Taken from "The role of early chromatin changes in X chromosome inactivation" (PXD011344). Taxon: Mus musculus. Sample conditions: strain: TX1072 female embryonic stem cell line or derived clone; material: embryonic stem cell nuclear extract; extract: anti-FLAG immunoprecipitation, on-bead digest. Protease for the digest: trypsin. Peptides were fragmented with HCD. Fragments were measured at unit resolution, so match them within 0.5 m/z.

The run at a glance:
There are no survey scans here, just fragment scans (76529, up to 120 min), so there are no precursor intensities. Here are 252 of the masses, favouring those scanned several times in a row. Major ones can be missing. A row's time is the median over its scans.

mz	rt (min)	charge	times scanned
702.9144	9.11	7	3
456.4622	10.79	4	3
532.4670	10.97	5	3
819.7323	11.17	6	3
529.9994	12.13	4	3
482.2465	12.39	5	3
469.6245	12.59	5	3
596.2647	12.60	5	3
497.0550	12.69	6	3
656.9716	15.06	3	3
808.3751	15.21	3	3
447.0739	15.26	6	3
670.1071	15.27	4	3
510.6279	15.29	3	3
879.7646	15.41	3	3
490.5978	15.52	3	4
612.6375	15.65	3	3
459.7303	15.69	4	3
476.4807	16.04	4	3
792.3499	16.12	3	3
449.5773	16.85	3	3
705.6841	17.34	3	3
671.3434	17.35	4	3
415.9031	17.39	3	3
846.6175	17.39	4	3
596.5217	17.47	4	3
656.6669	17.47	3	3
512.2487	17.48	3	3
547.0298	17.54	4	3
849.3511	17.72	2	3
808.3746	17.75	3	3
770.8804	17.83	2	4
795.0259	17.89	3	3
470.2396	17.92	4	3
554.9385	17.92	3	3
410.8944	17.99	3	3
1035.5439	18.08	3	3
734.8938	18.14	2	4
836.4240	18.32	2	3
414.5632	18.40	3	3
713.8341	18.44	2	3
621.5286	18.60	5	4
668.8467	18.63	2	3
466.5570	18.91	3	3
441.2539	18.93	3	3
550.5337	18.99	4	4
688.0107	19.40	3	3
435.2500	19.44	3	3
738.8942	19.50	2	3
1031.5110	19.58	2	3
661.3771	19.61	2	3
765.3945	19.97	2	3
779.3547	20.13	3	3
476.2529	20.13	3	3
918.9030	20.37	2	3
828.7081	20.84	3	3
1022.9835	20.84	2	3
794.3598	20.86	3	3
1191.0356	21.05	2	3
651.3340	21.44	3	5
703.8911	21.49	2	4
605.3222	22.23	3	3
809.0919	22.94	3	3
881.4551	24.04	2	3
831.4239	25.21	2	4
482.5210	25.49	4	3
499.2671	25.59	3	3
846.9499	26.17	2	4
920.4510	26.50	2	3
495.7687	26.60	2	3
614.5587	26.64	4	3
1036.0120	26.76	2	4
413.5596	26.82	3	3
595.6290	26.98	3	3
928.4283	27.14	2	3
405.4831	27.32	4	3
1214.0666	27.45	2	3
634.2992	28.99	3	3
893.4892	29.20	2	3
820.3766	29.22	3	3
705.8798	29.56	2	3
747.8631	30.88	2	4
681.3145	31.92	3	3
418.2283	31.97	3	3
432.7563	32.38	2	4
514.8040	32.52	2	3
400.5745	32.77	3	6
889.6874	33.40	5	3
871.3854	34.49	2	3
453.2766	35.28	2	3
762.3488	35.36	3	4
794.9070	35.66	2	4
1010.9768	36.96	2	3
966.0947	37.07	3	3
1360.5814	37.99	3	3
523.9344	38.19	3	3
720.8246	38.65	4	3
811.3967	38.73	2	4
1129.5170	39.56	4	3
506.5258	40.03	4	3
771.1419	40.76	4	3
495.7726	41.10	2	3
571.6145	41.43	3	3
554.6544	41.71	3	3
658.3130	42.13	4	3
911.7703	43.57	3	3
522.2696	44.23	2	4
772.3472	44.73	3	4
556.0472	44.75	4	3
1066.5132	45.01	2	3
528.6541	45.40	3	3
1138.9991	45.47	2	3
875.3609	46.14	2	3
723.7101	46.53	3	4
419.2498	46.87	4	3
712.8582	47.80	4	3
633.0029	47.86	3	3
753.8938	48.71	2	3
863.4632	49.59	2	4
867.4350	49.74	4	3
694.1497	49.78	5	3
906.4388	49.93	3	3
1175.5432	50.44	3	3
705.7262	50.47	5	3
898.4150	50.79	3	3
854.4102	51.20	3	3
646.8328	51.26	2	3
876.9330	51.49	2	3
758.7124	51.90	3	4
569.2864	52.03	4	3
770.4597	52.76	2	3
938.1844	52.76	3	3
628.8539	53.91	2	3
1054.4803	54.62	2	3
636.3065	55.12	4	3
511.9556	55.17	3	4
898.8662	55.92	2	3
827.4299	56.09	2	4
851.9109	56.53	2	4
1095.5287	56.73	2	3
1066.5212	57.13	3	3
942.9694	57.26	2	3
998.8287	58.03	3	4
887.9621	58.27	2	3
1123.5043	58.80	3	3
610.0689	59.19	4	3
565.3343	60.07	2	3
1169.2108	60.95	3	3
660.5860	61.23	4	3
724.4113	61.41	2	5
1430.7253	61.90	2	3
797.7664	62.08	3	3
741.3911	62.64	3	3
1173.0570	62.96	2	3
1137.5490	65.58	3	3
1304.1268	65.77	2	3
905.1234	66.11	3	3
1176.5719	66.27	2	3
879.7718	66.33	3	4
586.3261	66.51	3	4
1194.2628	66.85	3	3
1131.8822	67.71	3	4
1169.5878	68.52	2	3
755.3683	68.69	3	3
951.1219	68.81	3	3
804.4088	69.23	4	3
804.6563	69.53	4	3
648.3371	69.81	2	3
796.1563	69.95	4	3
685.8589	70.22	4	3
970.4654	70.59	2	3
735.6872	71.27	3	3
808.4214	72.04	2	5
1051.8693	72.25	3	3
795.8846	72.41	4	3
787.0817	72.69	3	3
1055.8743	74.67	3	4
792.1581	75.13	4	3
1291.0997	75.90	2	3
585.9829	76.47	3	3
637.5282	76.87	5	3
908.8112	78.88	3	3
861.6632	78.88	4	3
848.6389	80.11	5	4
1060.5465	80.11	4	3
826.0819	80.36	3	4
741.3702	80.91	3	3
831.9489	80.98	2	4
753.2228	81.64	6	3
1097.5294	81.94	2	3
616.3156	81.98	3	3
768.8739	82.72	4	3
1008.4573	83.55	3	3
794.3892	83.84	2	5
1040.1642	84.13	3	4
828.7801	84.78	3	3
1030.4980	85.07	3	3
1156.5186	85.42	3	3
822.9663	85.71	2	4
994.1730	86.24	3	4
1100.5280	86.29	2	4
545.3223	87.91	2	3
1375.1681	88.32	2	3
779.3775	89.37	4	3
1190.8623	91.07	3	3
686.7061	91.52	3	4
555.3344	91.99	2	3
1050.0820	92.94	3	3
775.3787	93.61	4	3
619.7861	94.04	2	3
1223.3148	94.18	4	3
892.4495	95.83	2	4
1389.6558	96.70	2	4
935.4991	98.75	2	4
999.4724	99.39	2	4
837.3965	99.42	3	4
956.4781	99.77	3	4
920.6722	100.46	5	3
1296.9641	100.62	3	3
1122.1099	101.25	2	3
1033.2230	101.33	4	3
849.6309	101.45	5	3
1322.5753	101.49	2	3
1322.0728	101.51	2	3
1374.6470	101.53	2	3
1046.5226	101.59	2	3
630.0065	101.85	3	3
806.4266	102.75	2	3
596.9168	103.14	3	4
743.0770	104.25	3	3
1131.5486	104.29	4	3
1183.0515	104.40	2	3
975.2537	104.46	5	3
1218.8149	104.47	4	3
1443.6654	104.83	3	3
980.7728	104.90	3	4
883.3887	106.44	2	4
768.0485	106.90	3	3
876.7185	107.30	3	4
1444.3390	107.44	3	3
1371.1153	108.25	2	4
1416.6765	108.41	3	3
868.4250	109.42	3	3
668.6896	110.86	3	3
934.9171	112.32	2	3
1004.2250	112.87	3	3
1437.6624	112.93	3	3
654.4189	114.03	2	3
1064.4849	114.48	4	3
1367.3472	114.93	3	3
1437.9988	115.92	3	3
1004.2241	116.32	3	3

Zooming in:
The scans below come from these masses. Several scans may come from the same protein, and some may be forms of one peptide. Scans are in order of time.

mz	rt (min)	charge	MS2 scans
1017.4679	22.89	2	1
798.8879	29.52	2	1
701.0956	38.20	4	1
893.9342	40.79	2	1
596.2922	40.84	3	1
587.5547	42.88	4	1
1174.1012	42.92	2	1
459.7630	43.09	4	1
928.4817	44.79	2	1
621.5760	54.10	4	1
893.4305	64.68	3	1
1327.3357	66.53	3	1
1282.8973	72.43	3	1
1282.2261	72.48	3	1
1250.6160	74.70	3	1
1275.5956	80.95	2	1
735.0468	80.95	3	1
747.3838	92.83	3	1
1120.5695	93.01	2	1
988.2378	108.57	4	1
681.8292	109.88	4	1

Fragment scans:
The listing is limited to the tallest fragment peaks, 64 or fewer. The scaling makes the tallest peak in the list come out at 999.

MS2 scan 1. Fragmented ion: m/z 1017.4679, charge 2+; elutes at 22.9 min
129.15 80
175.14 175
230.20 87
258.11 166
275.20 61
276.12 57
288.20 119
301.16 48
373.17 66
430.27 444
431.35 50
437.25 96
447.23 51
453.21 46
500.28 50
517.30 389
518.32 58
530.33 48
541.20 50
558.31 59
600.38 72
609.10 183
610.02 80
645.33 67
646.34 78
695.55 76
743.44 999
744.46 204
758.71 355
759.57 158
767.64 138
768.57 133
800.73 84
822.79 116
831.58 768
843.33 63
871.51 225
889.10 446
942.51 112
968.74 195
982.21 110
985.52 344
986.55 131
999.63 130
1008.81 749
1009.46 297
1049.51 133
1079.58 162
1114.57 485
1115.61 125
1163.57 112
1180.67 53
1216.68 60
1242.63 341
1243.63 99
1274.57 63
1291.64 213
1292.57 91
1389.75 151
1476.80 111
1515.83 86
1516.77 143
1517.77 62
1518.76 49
Assigned peaks: y_7 at 743.44 | y_15^2+ at 831.58 | prec-18^2+ at 1008.81 | y_10 at 1114.57 | y_16^2+ at 889.10 | y_4 or b_4 at 430.27 | y_5 at 517.30 | y_9 at 985.52 | y_11 at 1242.63 | y_8 at 871.51 | b_11 at 1291.64 | y_7 isotope at 744.46 | y_1 at 175.14 | b_2 at 258.11 | y_12 at 1389.75 | b_9 at 1049.51 | y_9 isotope at 986.55 | y_10 isotope at 1115.61 | b_10 at 1163.57 | y_13 at 1476.80 | y_17^2+ at 982.21 | y_11 isotope at 1243.63 | b_11 isotope at 1292.57 | a_2 at 230.20 | y_6 at 646.34 | y_12^2+ at 695.55 | b_6 at 645.33 | b_3 at 373.17 | b_11-17 at 1274.57 | b_5 at 558.31 | y_5 isotope at 518.32 | b_5-17 at 541.20 | y_5-17 at 500.28 | a_5 at 530.33
Candidate: AWDGQSFKENQPESPSAR
Certainty: very strong

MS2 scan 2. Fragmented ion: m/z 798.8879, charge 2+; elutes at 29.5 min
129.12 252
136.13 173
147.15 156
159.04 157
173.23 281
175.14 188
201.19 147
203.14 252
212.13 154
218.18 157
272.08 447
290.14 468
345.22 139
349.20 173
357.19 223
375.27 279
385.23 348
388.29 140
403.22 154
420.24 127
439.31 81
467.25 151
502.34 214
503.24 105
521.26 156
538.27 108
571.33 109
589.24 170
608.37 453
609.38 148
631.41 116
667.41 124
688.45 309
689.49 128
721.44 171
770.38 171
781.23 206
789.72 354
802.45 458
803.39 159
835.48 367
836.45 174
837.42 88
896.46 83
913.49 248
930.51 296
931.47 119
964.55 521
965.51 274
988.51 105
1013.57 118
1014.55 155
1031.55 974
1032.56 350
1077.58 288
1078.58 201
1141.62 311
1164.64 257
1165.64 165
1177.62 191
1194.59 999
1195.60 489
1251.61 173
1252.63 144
Assigned peaks: y_11 at 1194.59 | y_10 at 1031.55 | y_11 isotope at 1195.60 | b_3 at 290.14 | y_8 at 802.45 | b_3-18 at 272.08 | prec-18^2+ at 789.72 | y_10 isotope at 1032.56 | b_4-18 at 385.23 | y_7 at 688.45 | y_9 at 930.51 | b_10-18 at 1077.58 | a_4 at 375.27 | b_2 at 203.14 | y_1-18 at 129.12 | y_9-17 at 913.49 | y_5 at 502.34 | b_10-18 isotope at 1078.58 | y_11-17 at 1177.62 | a_2 at 175.14 | imm. Y at 136.13 | y_8 isotope at 803.39 | y_2 at 218.18 | y_1 at 147.15 | y_10-17 at 1014.55 | b_4 at 403.22 | y_2-17 at 201.19 | y_4 at 388.29 | y_7 isotope at 689.49 | b_6 at 667.41 | y_9 isotope at 931.47 | y_10-18 at 1013.57 | y_6 at 631.41 | a_5 at 538.27
Candidate: VCSIYTQNGENGLAK
Certainty: very strong

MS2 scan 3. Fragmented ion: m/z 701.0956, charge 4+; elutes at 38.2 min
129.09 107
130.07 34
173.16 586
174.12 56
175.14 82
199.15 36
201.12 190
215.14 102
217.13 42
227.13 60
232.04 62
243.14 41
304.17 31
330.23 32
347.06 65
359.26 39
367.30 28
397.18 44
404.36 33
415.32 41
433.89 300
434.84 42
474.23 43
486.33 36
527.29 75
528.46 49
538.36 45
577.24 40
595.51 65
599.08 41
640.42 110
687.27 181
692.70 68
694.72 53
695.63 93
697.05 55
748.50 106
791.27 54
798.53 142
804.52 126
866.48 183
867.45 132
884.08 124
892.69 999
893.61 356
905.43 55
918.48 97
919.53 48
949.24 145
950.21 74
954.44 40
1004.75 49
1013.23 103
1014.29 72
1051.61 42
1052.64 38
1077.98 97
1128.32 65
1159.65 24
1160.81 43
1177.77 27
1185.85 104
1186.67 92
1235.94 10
Assigned peaks: y_16^2+ at 892.69 | a_2 at 173.16 | y_7^2+ at 433.89 | b_2 at 201.12 | y_7 at 866.48 | y_17^2+ at 949.24 | y_5 at 640.42 | y_21^2+ at 1185.85 | y_18^2+ at 1013.23 | y_19^2+ at 1077.98 | y_1 at 175.14 | y_4 at 527.29 | y_20^2+ at 1128.32 | b_8 at 905.43 | y_9 at 1051.61 | b_3 at 304.17
Candidate: TVCQDTEQLPGPRPIDGQPELSQHR
Certainty: very strong

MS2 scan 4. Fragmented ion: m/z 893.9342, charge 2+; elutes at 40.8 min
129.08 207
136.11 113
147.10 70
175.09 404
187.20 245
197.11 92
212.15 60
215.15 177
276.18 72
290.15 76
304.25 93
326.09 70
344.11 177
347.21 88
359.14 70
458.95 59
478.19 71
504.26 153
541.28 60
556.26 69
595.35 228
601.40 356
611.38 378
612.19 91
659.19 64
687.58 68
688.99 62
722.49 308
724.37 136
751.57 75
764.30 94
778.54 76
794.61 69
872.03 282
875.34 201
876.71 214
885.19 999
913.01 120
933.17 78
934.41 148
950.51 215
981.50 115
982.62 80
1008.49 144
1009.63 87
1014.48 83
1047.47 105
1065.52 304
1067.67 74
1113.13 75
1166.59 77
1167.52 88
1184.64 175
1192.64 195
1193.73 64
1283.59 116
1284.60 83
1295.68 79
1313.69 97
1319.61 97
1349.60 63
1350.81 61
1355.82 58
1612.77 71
Assigned peaks: prec-18^2+ at 885.19 | y_1 at 175.09 | y_9^2+ at 611.38 | b_6 at 722.49 | y_8 at 1065.52 | y_4 at 595.35 | y_7 or b_8 at 950.51 | b_10 at 1192.64 | y_5 at 724.37 | y_8-18 at 1047.47 | y_10-17 at 1319.61 | y_2 at 304.25 | b_13 at 1612.77 | b_10 isotope at 1193.73 | b_11 at 1355.82
Candidate: YSSLDRDLIEYQER
Certainty: very strong

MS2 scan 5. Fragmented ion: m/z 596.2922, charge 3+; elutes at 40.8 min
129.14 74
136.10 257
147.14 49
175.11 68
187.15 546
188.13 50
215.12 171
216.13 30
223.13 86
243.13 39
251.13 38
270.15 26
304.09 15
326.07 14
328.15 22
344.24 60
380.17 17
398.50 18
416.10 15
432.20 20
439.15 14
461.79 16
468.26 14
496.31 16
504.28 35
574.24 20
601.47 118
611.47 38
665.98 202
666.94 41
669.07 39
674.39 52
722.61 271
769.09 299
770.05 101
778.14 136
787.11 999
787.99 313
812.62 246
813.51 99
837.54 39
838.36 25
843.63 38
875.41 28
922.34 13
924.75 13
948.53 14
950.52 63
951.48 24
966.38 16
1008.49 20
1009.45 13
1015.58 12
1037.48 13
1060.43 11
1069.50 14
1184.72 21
Same neutral mass as scan 4, at another charge and at about the same time. The peaks in common include scan 4's b_6, y_1 and y_9^2+.
Assigned peaks: y_12^2+ at 769.09 | b_6 at 722.61 | imm. Y at 136.10 | y_13^2+ at 812.62 | a_2 at 223.13 | y_1 at 175.11 | y_10^2+ at 669.07 | y_9^2+ at 611.47 | b_2 at 251.13 | y_3 at 432.20
Candidate: YSSLDRDLIEYQER
Certainty: very strong

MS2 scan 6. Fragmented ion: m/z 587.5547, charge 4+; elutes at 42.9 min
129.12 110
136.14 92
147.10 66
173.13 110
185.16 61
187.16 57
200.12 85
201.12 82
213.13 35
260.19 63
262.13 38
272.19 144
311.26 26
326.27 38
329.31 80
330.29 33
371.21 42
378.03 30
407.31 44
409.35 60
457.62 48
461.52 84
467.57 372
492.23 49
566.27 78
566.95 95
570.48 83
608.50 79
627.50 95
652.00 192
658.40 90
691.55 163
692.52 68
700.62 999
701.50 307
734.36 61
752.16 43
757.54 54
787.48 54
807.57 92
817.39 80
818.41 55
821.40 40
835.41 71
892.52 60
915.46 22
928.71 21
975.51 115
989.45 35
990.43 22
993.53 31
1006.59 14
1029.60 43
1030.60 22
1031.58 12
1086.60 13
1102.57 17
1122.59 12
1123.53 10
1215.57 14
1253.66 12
Assigned peaks: y_13^2+ at 700.62 | y_13^3+ at 467.57 | y_12^2+ at 652.00 | y_13-18^2+ at 691.55 | y_1-18 at 129.12 | b_10^2+ at 566.95 | imm. Y at 136.14 | y_15^2+ at 807.57 | b_2 at 200.12 | y_13-18^3+ at 461.52 | b_3 at 329.31 | b_7-18 at 817.39 | y_11^2+ at 608.50 | b_7 at 835.41 | y_1 at 147.10 | y_2 at 260.19 | b_6 at 734.36 | y_8 at 892.52 | y_7-18 at 787.48 | b_4 at 492.23 | y_3 at 407.31 | y_9 at 1029.60 | b_3-18 at 311.26 | y_9 isotope at 1030.60 | y_17^2+ at 928.71 | y_11 at 1215.57
Candidate: AQEYLETLPSGEHSGVNKFLK
Certainty: very strong

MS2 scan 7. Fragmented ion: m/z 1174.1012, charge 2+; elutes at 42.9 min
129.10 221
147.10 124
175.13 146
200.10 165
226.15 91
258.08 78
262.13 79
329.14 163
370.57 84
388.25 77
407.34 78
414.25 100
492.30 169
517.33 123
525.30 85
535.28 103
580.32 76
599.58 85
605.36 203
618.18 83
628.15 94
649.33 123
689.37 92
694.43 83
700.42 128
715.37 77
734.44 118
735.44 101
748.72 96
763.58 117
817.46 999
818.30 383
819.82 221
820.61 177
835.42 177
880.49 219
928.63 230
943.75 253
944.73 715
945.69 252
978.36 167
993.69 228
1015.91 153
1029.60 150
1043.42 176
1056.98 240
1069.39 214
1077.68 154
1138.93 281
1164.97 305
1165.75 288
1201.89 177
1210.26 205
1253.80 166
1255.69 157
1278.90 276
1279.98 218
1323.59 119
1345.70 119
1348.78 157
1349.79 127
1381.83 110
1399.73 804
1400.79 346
The same neutral mass as scan 6, in a different charge state and at about the same time. Recurring here: scan 6's b_4, b_6, b_7, y_1, y_3, y_9, y_13^2+ and y_17^2+.
Assigned peaks: b_7-18 at 817.46 | y_13 at 1399.73 | b_7-18 isotope at 818.30 | y_13 isotope at 1400.79 | prec-18^2+ at 1164.97 | y_20^2+ at 1138.93 | y_17^2+ at 928.63 | y_1-18 at 129.10 | b_5 at 605.36 | b_7 at 835.42 | b_4 at 492.30 | b_2 at 200.10 | b_3 at 329.14 | y_9 at 1029.60 | y_13^2+ at 700.42 | y_1 at 147.10 | y_4-18 at 517.33 | y_5 at 649.33 | b_6 at 734.44 | y_13-18 at 1381.83 | y_4 at 535.28 | y_3 at 407.34
Candidate: AQEYLETLPSGEHSGVNKFLK
Certainty: very strong

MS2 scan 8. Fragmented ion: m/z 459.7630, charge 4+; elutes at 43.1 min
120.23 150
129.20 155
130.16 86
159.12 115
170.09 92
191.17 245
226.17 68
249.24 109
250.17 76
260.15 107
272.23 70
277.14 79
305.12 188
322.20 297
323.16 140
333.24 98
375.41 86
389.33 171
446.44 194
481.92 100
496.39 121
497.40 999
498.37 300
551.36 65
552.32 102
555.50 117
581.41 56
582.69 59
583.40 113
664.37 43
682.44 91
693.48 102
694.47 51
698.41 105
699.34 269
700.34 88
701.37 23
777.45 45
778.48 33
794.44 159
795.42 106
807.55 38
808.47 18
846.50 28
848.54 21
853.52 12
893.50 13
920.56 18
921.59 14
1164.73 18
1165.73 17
Assigned peaks: y_4 at 497.40 | y_4 isotope at 498.37 | a_2 at 322.20 | y_10^3+ at 389.33 | imm. F at 120.23 | y_13^3+ at 496.39 | imm. W at 159.12 | y_4^2+ at 249.24 | y_6 at 693.48 | y_2 at 272.23 | y_10^2+ at 582.69 | y_6 isotope at 694.47 | y_7 at 807.55 | y_10 at 1164.73 | y_8 at 920.56 | y_7 isotope at 808.47 | y_10 isotope at 1165.73 | y_8 isotope at 921.59
Candidate: WYPPKPFINPVPKPR
Certainty: very strong

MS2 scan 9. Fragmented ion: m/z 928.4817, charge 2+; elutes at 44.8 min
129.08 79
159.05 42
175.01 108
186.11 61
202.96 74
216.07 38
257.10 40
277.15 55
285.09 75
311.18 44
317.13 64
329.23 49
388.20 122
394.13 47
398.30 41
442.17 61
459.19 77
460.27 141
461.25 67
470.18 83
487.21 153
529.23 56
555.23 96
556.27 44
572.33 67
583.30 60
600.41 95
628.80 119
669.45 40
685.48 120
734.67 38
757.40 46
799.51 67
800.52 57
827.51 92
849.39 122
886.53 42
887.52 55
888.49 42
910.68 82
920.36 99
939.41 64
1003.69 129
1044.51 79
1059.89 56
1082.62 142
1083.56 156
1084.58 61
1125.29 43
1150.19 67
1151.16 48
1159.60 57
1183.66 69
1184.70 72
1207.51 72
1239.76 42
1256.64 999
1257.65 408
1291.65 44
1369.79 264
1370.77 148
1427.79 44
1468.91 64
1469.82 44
Assigned peaks: y_10 at 1256.64 | y_10 isotope at 1257.65 | y_11 at 1369.79 | b_5 at 487.21 | y_11 isotope at 1370.77 | b_4 at 388.20 | y_11^2+ at 685.48 | y_10^2+ at 628.80 | y_1 or a_2 at 175.01 | prec-17^2+ at 920.36 | b_6 at 600.41 | y_14^2+ at 827.51 | b_5-17 at 470.18 | y_8 at 1044.51 | a_5 at 459.19 | b_2 at 202.96 | a_6 at 572.33 | y_12 at 1468.91 | b_6-17 at 583.30 | y_9 at 1159.60 | y_4 at 529.23 | y_12 isotope at 1469.82 | a_7 at 669.45
Candidate: AMGQVLPDEEQEKLLR
Certainty: very strong

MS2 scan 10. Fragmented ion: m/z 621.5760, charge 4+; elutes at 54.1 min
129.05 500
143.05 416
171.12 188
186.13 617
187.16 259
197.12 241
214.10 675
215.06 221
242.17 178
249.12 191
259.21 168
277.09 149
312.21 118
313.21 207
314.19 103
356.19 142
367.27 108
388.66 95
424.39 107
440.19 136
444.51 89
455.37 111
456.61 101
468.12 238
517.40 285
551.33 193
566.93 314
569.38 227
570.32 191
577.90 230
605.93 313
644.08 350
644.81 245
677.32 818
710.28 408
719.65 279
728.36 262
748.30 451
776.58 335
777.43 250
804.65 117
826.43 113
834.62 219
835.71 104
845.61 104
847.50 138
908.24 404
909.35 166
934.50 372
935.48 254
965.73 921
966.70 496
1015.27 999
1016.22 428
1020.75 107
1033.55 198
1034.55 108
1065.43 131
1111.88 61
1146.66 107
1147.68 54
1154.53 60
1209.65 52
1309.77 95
Assigned peaks: y_18^2+ at 1015.27 | y_17^2+ at 965.73 | y_18^3+ at 677.32 | a_3 at 214.10 | y_1-18 at 129.05 | y_20^3+ at 748.30 | b_2 at 143.05 | y_19^3+ at 710.28 | y_16^2+ at 908.24 | y_9 at 934.50 | y_17^3+ at 644.08 | y_7 at 776.58 | y_16^3+ at 605.93 | y_4 at 517.40 | y_13^2+ at 719.65 | y_9 isotope at 935.48 | y_9^2+ at 468.12 | y_15^2+ at 834.62 | y_10 at 1033.55 | b_3 at 242.17 | y_4^2+ at 259.21 | b_4 at 356.19 | y_8 at 847.50 | b_5 at 455.37 | y_10 isotope at 1034.55 | y_8^2+ at 424.39 | y_11 at 1146.66 | b_16-18^2+ at 845.61 | y_12 at 1309.77 | y_7^2+ at 388.66 | y_11 isotope at 1147.68
Candidate: AAVNVVDFDDKYIVSASGDRTIK
Certainty: very strong

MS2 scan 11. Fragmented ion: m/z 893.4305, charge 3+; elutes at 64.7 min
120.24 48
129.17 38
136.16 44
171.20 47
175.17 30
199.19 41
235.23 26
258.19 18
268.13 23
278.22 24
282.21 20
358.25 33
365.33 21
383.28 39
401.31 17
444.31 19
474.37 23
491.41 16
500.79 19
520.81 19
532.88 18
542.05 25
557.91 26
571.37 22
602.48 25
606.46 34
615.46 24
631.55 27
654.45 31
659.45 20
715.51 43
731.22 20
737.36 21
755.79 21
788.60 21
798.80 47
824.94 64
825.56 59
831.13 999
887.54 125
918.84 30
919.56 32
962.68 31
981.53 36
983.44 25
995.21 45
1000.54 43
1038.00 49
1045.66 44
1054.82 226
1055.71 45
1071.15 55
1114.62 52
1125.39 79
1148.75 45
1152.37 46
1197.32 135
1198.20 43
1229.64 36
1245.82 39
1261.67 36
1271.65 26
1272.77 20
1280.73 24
Assigned peaks: y_23^3+ or b_16-18^2+ at 831.13 | y_19^2+ at 1054.82 | y_22^2+ at 1197.32 | y_8 at 887.54 | y_10 at 1114.62 | imm. F at 120.24 | b_2-18 at 171.20 | y_21^2+ at 1148.75 | y_6 at 715.51 | y_9 at 1000.54 | b_4 at 383.28 | y_23^2+ at 1245.82 | y_1-18 at 129.17 | y_11 at 1261.67 | y_6^2+ at 358.25 | y_17^2+ at 962.68 | y_11^2+ at 631.55 | y_10^2+ at 557.91 | y_5 at 602.48 | y_4 at 474.37 | b_6 at 571.37 | b_4-18 at 365.33 | a_3 at 258.19
Candidate: TSPPSTPSSPDDTFFNLGDLQNGRK
Certainty: very strong

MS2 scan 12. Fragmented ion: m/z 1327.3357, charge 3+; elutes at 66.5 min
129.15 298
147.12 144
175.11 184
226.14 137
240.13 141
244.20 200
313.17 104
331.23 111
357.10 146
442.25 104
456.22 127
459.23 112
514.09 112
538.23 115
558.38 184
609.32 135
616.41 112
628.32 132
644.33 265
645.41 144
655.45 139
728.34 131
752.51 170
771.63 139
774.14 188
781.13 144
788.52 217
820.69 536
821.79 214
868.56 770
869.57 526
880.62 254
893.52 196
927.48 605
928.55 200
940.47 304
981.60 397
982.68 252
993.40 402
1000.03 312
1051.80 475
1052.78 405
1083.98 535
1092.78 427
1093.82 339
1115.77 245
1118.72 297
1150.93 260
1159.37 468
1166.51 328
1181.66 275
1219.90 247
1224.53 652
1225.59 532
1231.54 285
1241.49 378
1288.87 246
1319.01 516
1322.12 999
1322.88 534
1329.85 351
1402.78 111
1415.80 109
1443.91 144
Assigned peaks: y_9 at 868.56 | b_11 at 1224.53 | b_8 at 927.48 | b_11 isotope at 1225.59 | y_9 isotope at 869.57 | y_21^2+ at 1051.80 | y_10 at 981.60 | a_1 at 129.15 | b_5 at 644.33 | y_10 isotope at 982.68 | y_13 at 1288.87 | y_22^2+ at 1115.77 | b_8 isotope at 928.55 | y_5 at 558.38 | b_5 isotope at 645.41 | y_1 at 147.12 | y_4 at 459.23 | y_12^2+ at 616.41 | y_3 at 331.23 | y_4-17 at 442.25 | y_3-18 at 313.17
Candidate: RQETEGPEPAEPQATEQPQMVSAEAGHLLPAAAVQAIK
Certainty: strong

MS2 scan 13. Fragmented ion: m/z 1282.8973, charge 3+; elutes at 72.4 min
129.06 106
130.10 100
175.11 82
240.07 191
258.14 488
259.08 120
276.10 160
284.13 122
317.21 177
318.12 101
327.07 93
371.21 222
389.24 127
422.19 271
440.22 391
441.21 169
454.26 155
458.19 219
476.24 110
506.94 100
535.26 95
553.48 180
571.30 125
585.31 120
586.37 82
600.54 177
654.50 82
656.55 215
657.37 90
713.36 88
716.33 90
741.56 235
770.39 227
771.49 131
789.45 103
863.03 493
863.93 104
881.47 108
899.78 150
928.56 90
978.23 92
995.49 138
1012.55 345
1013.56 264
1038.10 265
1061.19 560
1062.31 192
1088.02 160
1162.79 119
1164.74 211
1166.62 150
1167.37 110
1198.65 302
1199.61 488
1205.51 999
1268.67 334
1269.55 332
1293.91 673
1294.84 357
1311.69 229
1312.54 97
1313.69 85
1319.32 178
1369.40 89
Assigned peaks: b_3-18 at 258.14 | y_9 at 1012.55 | b_27^2+ at 1268.67 | y_10 at 1198.65 | y_9 isotope at 1013.56 | y_11 at 1311.69 | y_7 at 770.39 | b_4-18 at 371.21 | b_5-18 at 458.19 | y_11^2+ at 656.55 | y_3 at 317.21 | b_3 at 276.10 | y_4 at 454.26 | y_9-17 at 995.49 | y_7 isotope at 771.49 | b_4 at 389.24 | b_6-18 at 571.30 | y_5 at 585.31 | b_5 at 476.24 | y_1-18 at 129.06 | y_9^2+ at 506.94 | y_11 isotope at 1312.54 | y_16^2+ at 928.56 | y_26^2+ at 1369.40 | y_6 at 713.36 | b_2 at 175.11
Candidate: SSTLSLCCGGSNTNSSSSSSSGNMEGLLWNQGQMHGLK
Certainty: strong

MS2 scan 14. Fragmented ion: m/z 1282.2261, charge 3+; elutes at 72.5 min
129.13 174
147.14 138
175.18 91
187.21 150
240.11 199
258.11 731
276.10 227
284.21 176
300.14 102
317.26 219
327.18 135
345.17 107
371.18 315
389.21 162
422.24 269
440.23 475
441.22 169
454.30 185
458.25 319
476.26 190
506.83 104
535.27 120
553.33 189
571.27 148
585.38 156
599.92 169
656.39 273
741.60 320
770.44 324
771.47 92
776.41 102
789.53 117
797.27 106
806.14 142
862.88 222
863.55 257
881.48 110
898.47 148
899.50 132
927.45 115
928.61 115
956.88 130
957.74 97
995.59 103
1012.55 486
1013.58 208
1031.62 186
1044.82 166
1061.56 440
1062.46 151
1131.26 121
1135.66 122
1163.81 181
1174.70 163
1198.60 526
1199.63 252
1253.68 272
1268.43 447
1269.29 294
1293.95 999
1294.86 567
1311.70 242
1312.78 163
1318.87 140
Assigned peaks: none
Candidate: no peptide assigned

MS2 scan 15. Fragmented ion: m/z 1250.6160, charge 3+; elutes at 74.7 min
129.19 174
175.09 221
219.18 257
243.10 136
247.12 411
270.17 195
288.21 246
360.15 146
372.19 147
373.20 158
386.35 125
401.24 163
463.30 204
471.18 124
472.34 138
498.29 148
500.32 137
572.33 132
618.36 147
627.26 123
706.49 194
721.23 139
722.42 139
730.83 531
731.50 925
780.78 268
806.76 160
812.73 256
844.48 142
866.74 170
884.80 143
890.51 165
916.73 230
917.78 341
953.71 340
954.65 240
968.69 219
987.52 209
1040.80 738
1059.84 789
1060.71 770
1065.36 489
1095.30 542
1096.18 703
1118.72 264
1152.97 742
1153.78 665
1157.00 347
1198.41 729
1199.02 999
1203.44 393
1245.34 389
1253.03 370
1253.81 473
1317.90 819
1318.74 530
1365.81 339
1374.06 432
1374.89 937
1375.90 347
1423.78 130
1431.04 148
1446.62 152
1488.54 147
Assigned peaks: none
Candidate: unidentified

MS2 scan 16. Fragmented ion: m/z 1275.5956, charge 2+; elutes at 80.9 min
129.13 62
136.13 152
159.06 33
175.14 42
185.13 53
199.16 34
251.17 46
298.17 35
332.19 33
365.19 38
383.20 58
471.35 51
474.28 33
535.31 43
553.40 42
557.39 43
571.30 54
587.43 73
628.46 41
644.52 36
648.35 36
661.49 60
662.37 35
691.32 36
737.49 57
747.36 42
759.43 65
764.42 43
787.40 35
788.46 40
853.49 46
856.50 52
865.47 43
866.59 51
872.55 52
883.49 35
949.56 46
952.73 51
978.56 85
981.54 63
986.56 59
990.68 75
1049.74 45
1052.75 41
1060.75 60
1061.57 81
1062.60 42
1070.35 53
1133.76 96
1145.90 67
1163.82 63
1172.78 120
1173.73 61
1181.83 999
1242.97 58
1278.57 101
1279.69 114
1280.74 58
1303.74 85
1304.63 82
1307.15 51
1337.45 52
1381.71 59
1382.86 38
Against scan 11, the neutral mass is about 128.09 Da lighter. Recurring here: scan 11's b_4 and b_6. Moved by the same mass: scan 11's y_5 to 474.28 (y_4 here), y_6 to 587.43 (y_5 here), y_8 to 759.43 (y_7 here), y_9 to 872.55 (y_8 here), y_10 to 986.56 (y_9 here).
Assigned peaks: y_22^2+ at 1181.83 | y_22-18^2+ at 1172.78 | y_10 at 1133.76 | y_18^2+ at 990.68 | y_5 at 587.43 | y_7 at 759.43 | y_9 at 986.56 | y_12 at 1381.71 | b_4 at 383.20 | y_11 at 1280.74 | b_8-18 at 737.49 | b_6 at 571.30 | y_8 at 872.55 | b_6-18 at 553.40 | y_1 at 175.14 | b_4-18 at 365.19 | y_12 isotope at 1382.86 | y_4 at 474.28
Candidate: TSPPSTPSSPDDTFFNLGDLQNGR
Certainty: very strong

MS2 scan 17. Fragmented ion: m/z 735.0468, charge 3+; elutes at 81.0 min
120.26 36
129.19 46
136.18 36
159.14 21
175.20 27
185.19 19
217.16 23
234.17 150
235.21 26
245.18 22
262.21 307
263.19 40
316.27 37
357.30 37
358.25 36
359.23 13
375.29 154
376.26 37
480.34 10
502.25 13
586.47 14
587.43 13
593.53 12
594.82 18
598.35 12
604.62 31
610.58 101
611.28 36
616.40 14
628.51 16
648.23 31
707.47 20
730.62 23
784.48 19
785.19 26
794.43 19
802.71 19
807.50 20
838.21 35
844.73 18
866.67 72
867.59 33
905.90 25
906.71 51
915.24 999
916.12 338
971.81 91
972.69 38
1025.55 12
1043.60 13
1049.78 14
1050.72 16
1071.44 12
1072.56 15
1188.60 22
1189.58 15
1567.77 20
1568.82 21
Assigned peaks: y_17^2+ at 915.24 | y_2 or b_2 at 262.21 | b_3 at 375.29 | a_2 at 234.17 | y_17^3+ at 610.58 | y_18^2+ or b_18^2+ at 971.81 | y_16^2+ at 866.67 | b_3 isotope at 376.26 | b_3-18 at 357.30 | imm. F at 120.26 | y_15^2+ at 838.21 | y_18^3+ at 648.23 | y_1 at 175.20 | b_6 at 616.40
Candidate: NFLPGSGTEVIELCRPLDSR
Certainty: very strong

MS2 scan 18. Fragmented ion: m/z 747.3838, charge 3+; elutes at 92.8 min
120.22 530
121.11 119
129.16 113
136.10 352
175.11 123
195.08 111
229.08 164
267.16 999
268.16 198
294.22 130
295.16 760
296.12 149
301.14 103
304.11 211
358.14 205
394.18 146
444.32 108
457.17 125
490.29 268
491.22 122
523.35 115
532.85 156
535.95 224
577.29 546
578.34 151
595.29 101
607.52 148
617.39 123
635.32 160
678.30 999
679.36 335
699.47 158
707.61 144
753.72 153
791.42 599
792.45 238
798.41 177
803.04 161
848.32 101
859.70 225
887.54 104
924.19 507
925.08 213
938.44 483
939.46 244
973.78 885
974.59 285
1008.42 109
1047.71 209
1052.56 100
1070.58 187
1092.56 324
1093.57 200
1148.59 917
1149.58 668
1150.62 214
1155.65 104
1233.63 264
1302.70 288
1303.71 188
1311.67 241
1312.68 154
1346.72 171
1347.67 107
Assigned peaks: y_6 at 678.30 | a_2 at 267.16 | y_10 at 1148.59 | y_17^2+ at 973.78 | b_2 at 295.16 | y_10 isotope at 1149.58 | y_7 at 791.42 | y_5 at 577.29 | imm. F at 120.22 | y_16^2+ at 924.19 | y_8 at 938.44 | imm. Y at 136.10 | y_6 isotope at 679.36 | b_9 at 1092.56 | b_11 at 1302.70 | y_4 at 490.29 | y_8 isotope at 939.46 | y_11 at 1311.67 | y_15^2+ at 859.70 | y_14^3+ at 535.95 | y_2 at 304.11 | b_9 isotope at 1093.57 | b_11 isotope at 1303.71 | y_14^2+ at 803.04 | y_11 isotope at 1312.68 | y_13^2+ at 753.72 | y_5 isotope at 578.34 | b_3 at 394.18 | y_1 at 175.11 | b_4 at 523.35 | b_10^2+ at 595.29
Candidate: FFVEIVGHYPLFLTSGEER
Certainty: very strong

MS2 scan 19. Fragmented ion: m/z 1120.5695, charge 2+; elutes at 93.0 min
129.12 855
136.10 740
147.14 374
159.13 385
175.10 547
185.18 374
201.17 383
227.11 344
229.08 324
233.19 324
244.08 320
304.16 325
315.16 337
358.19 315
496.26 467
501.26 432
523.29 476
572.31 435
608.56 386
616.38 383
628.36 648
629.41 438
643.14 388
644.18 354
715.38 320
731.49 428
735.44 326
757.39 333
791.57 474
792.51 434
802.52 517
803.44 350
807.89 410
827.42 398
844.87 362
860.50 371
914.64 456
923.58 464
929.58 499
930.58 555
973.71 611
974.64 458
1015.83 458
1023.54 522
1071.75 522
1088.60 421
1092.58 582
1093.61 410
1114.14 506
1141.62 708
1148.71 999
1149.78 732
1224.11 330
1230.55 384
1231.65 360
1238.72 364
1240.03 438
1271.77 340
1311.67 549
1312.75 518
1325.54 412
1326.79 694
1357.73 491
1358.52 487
Same neutral mass as scan 18, in a different charge state and at about the same time. Shared peaks include scan 18's b_4, b_9, y_1, y_2, y_10, y_11 and y_17^2+.
Assigned peaks: y_10 at 1148.71 | imm. Y at 136.10 | y_10 isotope at 1149.78 | y_17^2+ at 973.71 | b_9 at 1092.58 | y_11 at 1311.67 | y_1 at 175.10 | y_11 isotope at 1312.75 | b_8 at 929.58 | b_4 at 523.29 | b_9 isotope at 1093.61 | b_6 at 735.44 | y_2 at 304.16
Candidate: FFVEIVGHYPLFLTSGEER
Certainty: very strong

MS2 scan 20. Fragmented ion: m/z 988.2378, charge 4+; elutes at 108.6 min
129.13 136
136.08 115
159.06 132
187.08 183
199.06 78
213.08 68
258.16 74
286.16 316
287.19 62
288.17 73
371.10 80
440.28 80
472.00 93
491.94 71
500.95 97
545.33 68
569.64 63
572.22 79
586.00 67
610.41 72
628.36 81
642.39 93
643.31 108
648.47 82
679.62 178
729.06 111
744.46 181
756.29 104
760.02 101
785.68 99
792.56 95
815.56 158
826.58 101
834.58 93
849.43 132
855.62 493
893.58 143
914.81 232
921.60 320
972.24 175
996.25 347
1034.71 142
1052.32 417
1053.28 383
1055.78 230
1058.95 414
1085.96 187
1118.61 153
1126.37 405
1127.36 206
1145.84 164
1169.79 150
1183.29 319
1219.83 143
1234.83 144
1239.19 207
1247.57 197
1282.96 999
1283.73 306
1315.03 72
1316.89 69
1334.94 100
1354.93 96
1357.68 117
Assigned peaks: y_19^2+ at 1052.32 | y_20^2+ at 1126.37 | y_18^2+ at 996.25 | y_21^2+ or b_21^2+ at 1183.29 | y_22^2+ at 1247.57 | b_12^2+ at 679.62 | y_11 at 1219.83 | imm. W at 159.06 | b_12 at 1357.68 | imm. Y at 136.08 | b_13^2+ at 729.06 | b_9^2+ at 500.95 | b_4 at 440.28 | y_2-18 at 258.16 | y_11^2+ at 610.41
Candidate: LRGLPWSCSIEDVQNFLSDCTIHDGVAGVHFIYTR picked at isotope +1
Certainty: moderate

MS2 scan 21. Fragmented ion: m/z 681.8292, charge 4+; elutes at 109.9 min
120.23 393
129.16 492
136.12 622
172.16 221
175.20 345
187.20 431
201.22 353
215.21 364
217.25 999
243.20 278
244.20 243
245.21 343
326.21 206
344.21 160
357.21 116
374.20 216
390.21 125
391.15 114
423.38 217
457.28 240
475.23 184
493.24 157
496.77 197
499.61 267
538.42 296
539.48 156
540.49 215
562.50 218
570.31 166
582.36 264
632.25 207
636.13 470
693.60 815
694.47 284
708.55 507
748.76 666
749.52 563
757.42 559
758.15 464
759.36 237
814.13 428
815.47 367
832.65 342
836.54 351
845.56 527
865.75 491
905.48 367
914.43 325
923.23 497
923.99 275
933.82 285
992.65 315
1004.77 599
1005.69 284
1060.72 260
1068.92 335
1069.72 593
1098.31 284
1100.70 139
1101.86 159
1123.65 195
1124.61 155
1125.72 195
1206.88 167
Assigned peaks: a_2 at 217.25 | y_11^2+ at 693.60 | imm. Y at 136.12 | y_16^2+ at 1004.77 | y_12^2+ at 757.42 | y_7 at 845.56 | y_6 at 708.55 | y_15^2+ at 923.23 | y_14^2+ at 865.75 | y_10^2+ at 636.13 | y_13^2+ at 814.13 | imm. F at 120.23 | y_3^2+ at 201.22 | y_1 at 175.20 | b_2 at 245.21 | y_17^2+ at 1068.92 | y_8 at 992.65 | y_4 at 538.42 | b_4-18 at 457.28 | y_9^2+ at 562.50 | y_7^2+ at 423.38 | b_3 at 374.20 | y_5^2+ at 326.21 | y_8^2+ at 496.77 | y_18^2+ at 1125.72 | y_9 at 1123.65 | b_4 at 475.23 | b_5-18 at 570.31 | y_9 isotope at 1124.61
Candidate: MLETIEYDCIQDFMFHGIHLLR
Certainty: very strong

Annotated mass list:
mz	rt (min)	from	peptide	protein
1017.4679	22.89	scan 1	AWDGQSFKENQPESPSAR	Las1l
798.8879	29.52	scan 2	VCSIYTQNGENGLAK	Las1l
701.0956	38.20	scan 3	TVCQDTEQLPGPRPIDGQPELSQHR	Dennd2a
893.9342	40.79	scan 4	YSSLDRDLIEYQER	Dennd2a
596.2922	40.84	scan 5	YSSLDRDLIEYQER	Dennd2a
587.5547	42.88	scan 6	AQEYLETLPSGEHSGVNKFLK	Dennd2a
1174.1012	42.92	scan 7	AQEYLETLPSGEHSGVNKFLK	Dennd2a
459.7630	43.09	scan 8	WYPPKPFINPVPKPR	Dennd2a
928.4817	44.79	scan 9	AMGQVLPDEEQEKLLR	Las1l
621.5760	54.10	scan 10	AAVNVVDFDDKYIVSASGDRTIK	Btrc (or a close relative)
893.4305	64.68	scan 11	TSPPSTPSSPDDTFFNLGDLQNGRK	Dennd2a
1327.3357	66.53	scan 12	RQETEGPEPAEPQATEQPQMVSAEAGHLLPAAAVQAIK	Nr0b1
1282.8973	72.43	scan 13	SSTLSLCCGGSNTNSSSSSSSGNMEGLLWNQGQMHGLK	Las1l
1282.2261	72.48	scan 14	no label	-
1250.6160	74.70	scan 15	no label	-
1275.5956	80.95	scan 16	TSPPSTPSSPDDTFFNLGDLQNGR	Dennd2a
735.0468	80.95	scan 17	NFLPGSGTEVIELCRPLDSR	Dennd2a
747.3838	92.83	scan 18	FFVEIVGHYPLFLTSGEER	Dennd2a
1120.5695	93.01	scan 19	FFVEIVGHYPLFLTSGEER	Dennd2a
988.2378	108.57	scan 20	LRGLPWSCSIEDVQNFLSDCTIHDGVAGVHFIYTR picked at isotope +1 (uncertain)	Hnrnpf, if the peptide is right
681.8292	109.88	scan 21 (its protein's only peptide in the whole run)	MLETIEYDCIQDFMFHGIHLLR	Ncapg2 (rests on one peptide)

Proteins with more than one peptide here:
- Scans 1, 2, 9 and 13: 4 peptides of Ribosomal biogenesis protein LAS1L (Las1l, A2BE28). These scans cover residues 7-24, 471-501 and 733-770 of its 776 residues.
- Scans 3, 4, 5, 6, 7, 8, 11, 16, 17, 18 and 19: 8 peptides of DENN domain-containing protein 2A (Dennd2a, Q8C4S8). These scans cover residues 119-143, 247-261, 445-469, 542-555, 711-730, 899-917 and 968-988 of its 1000 residues.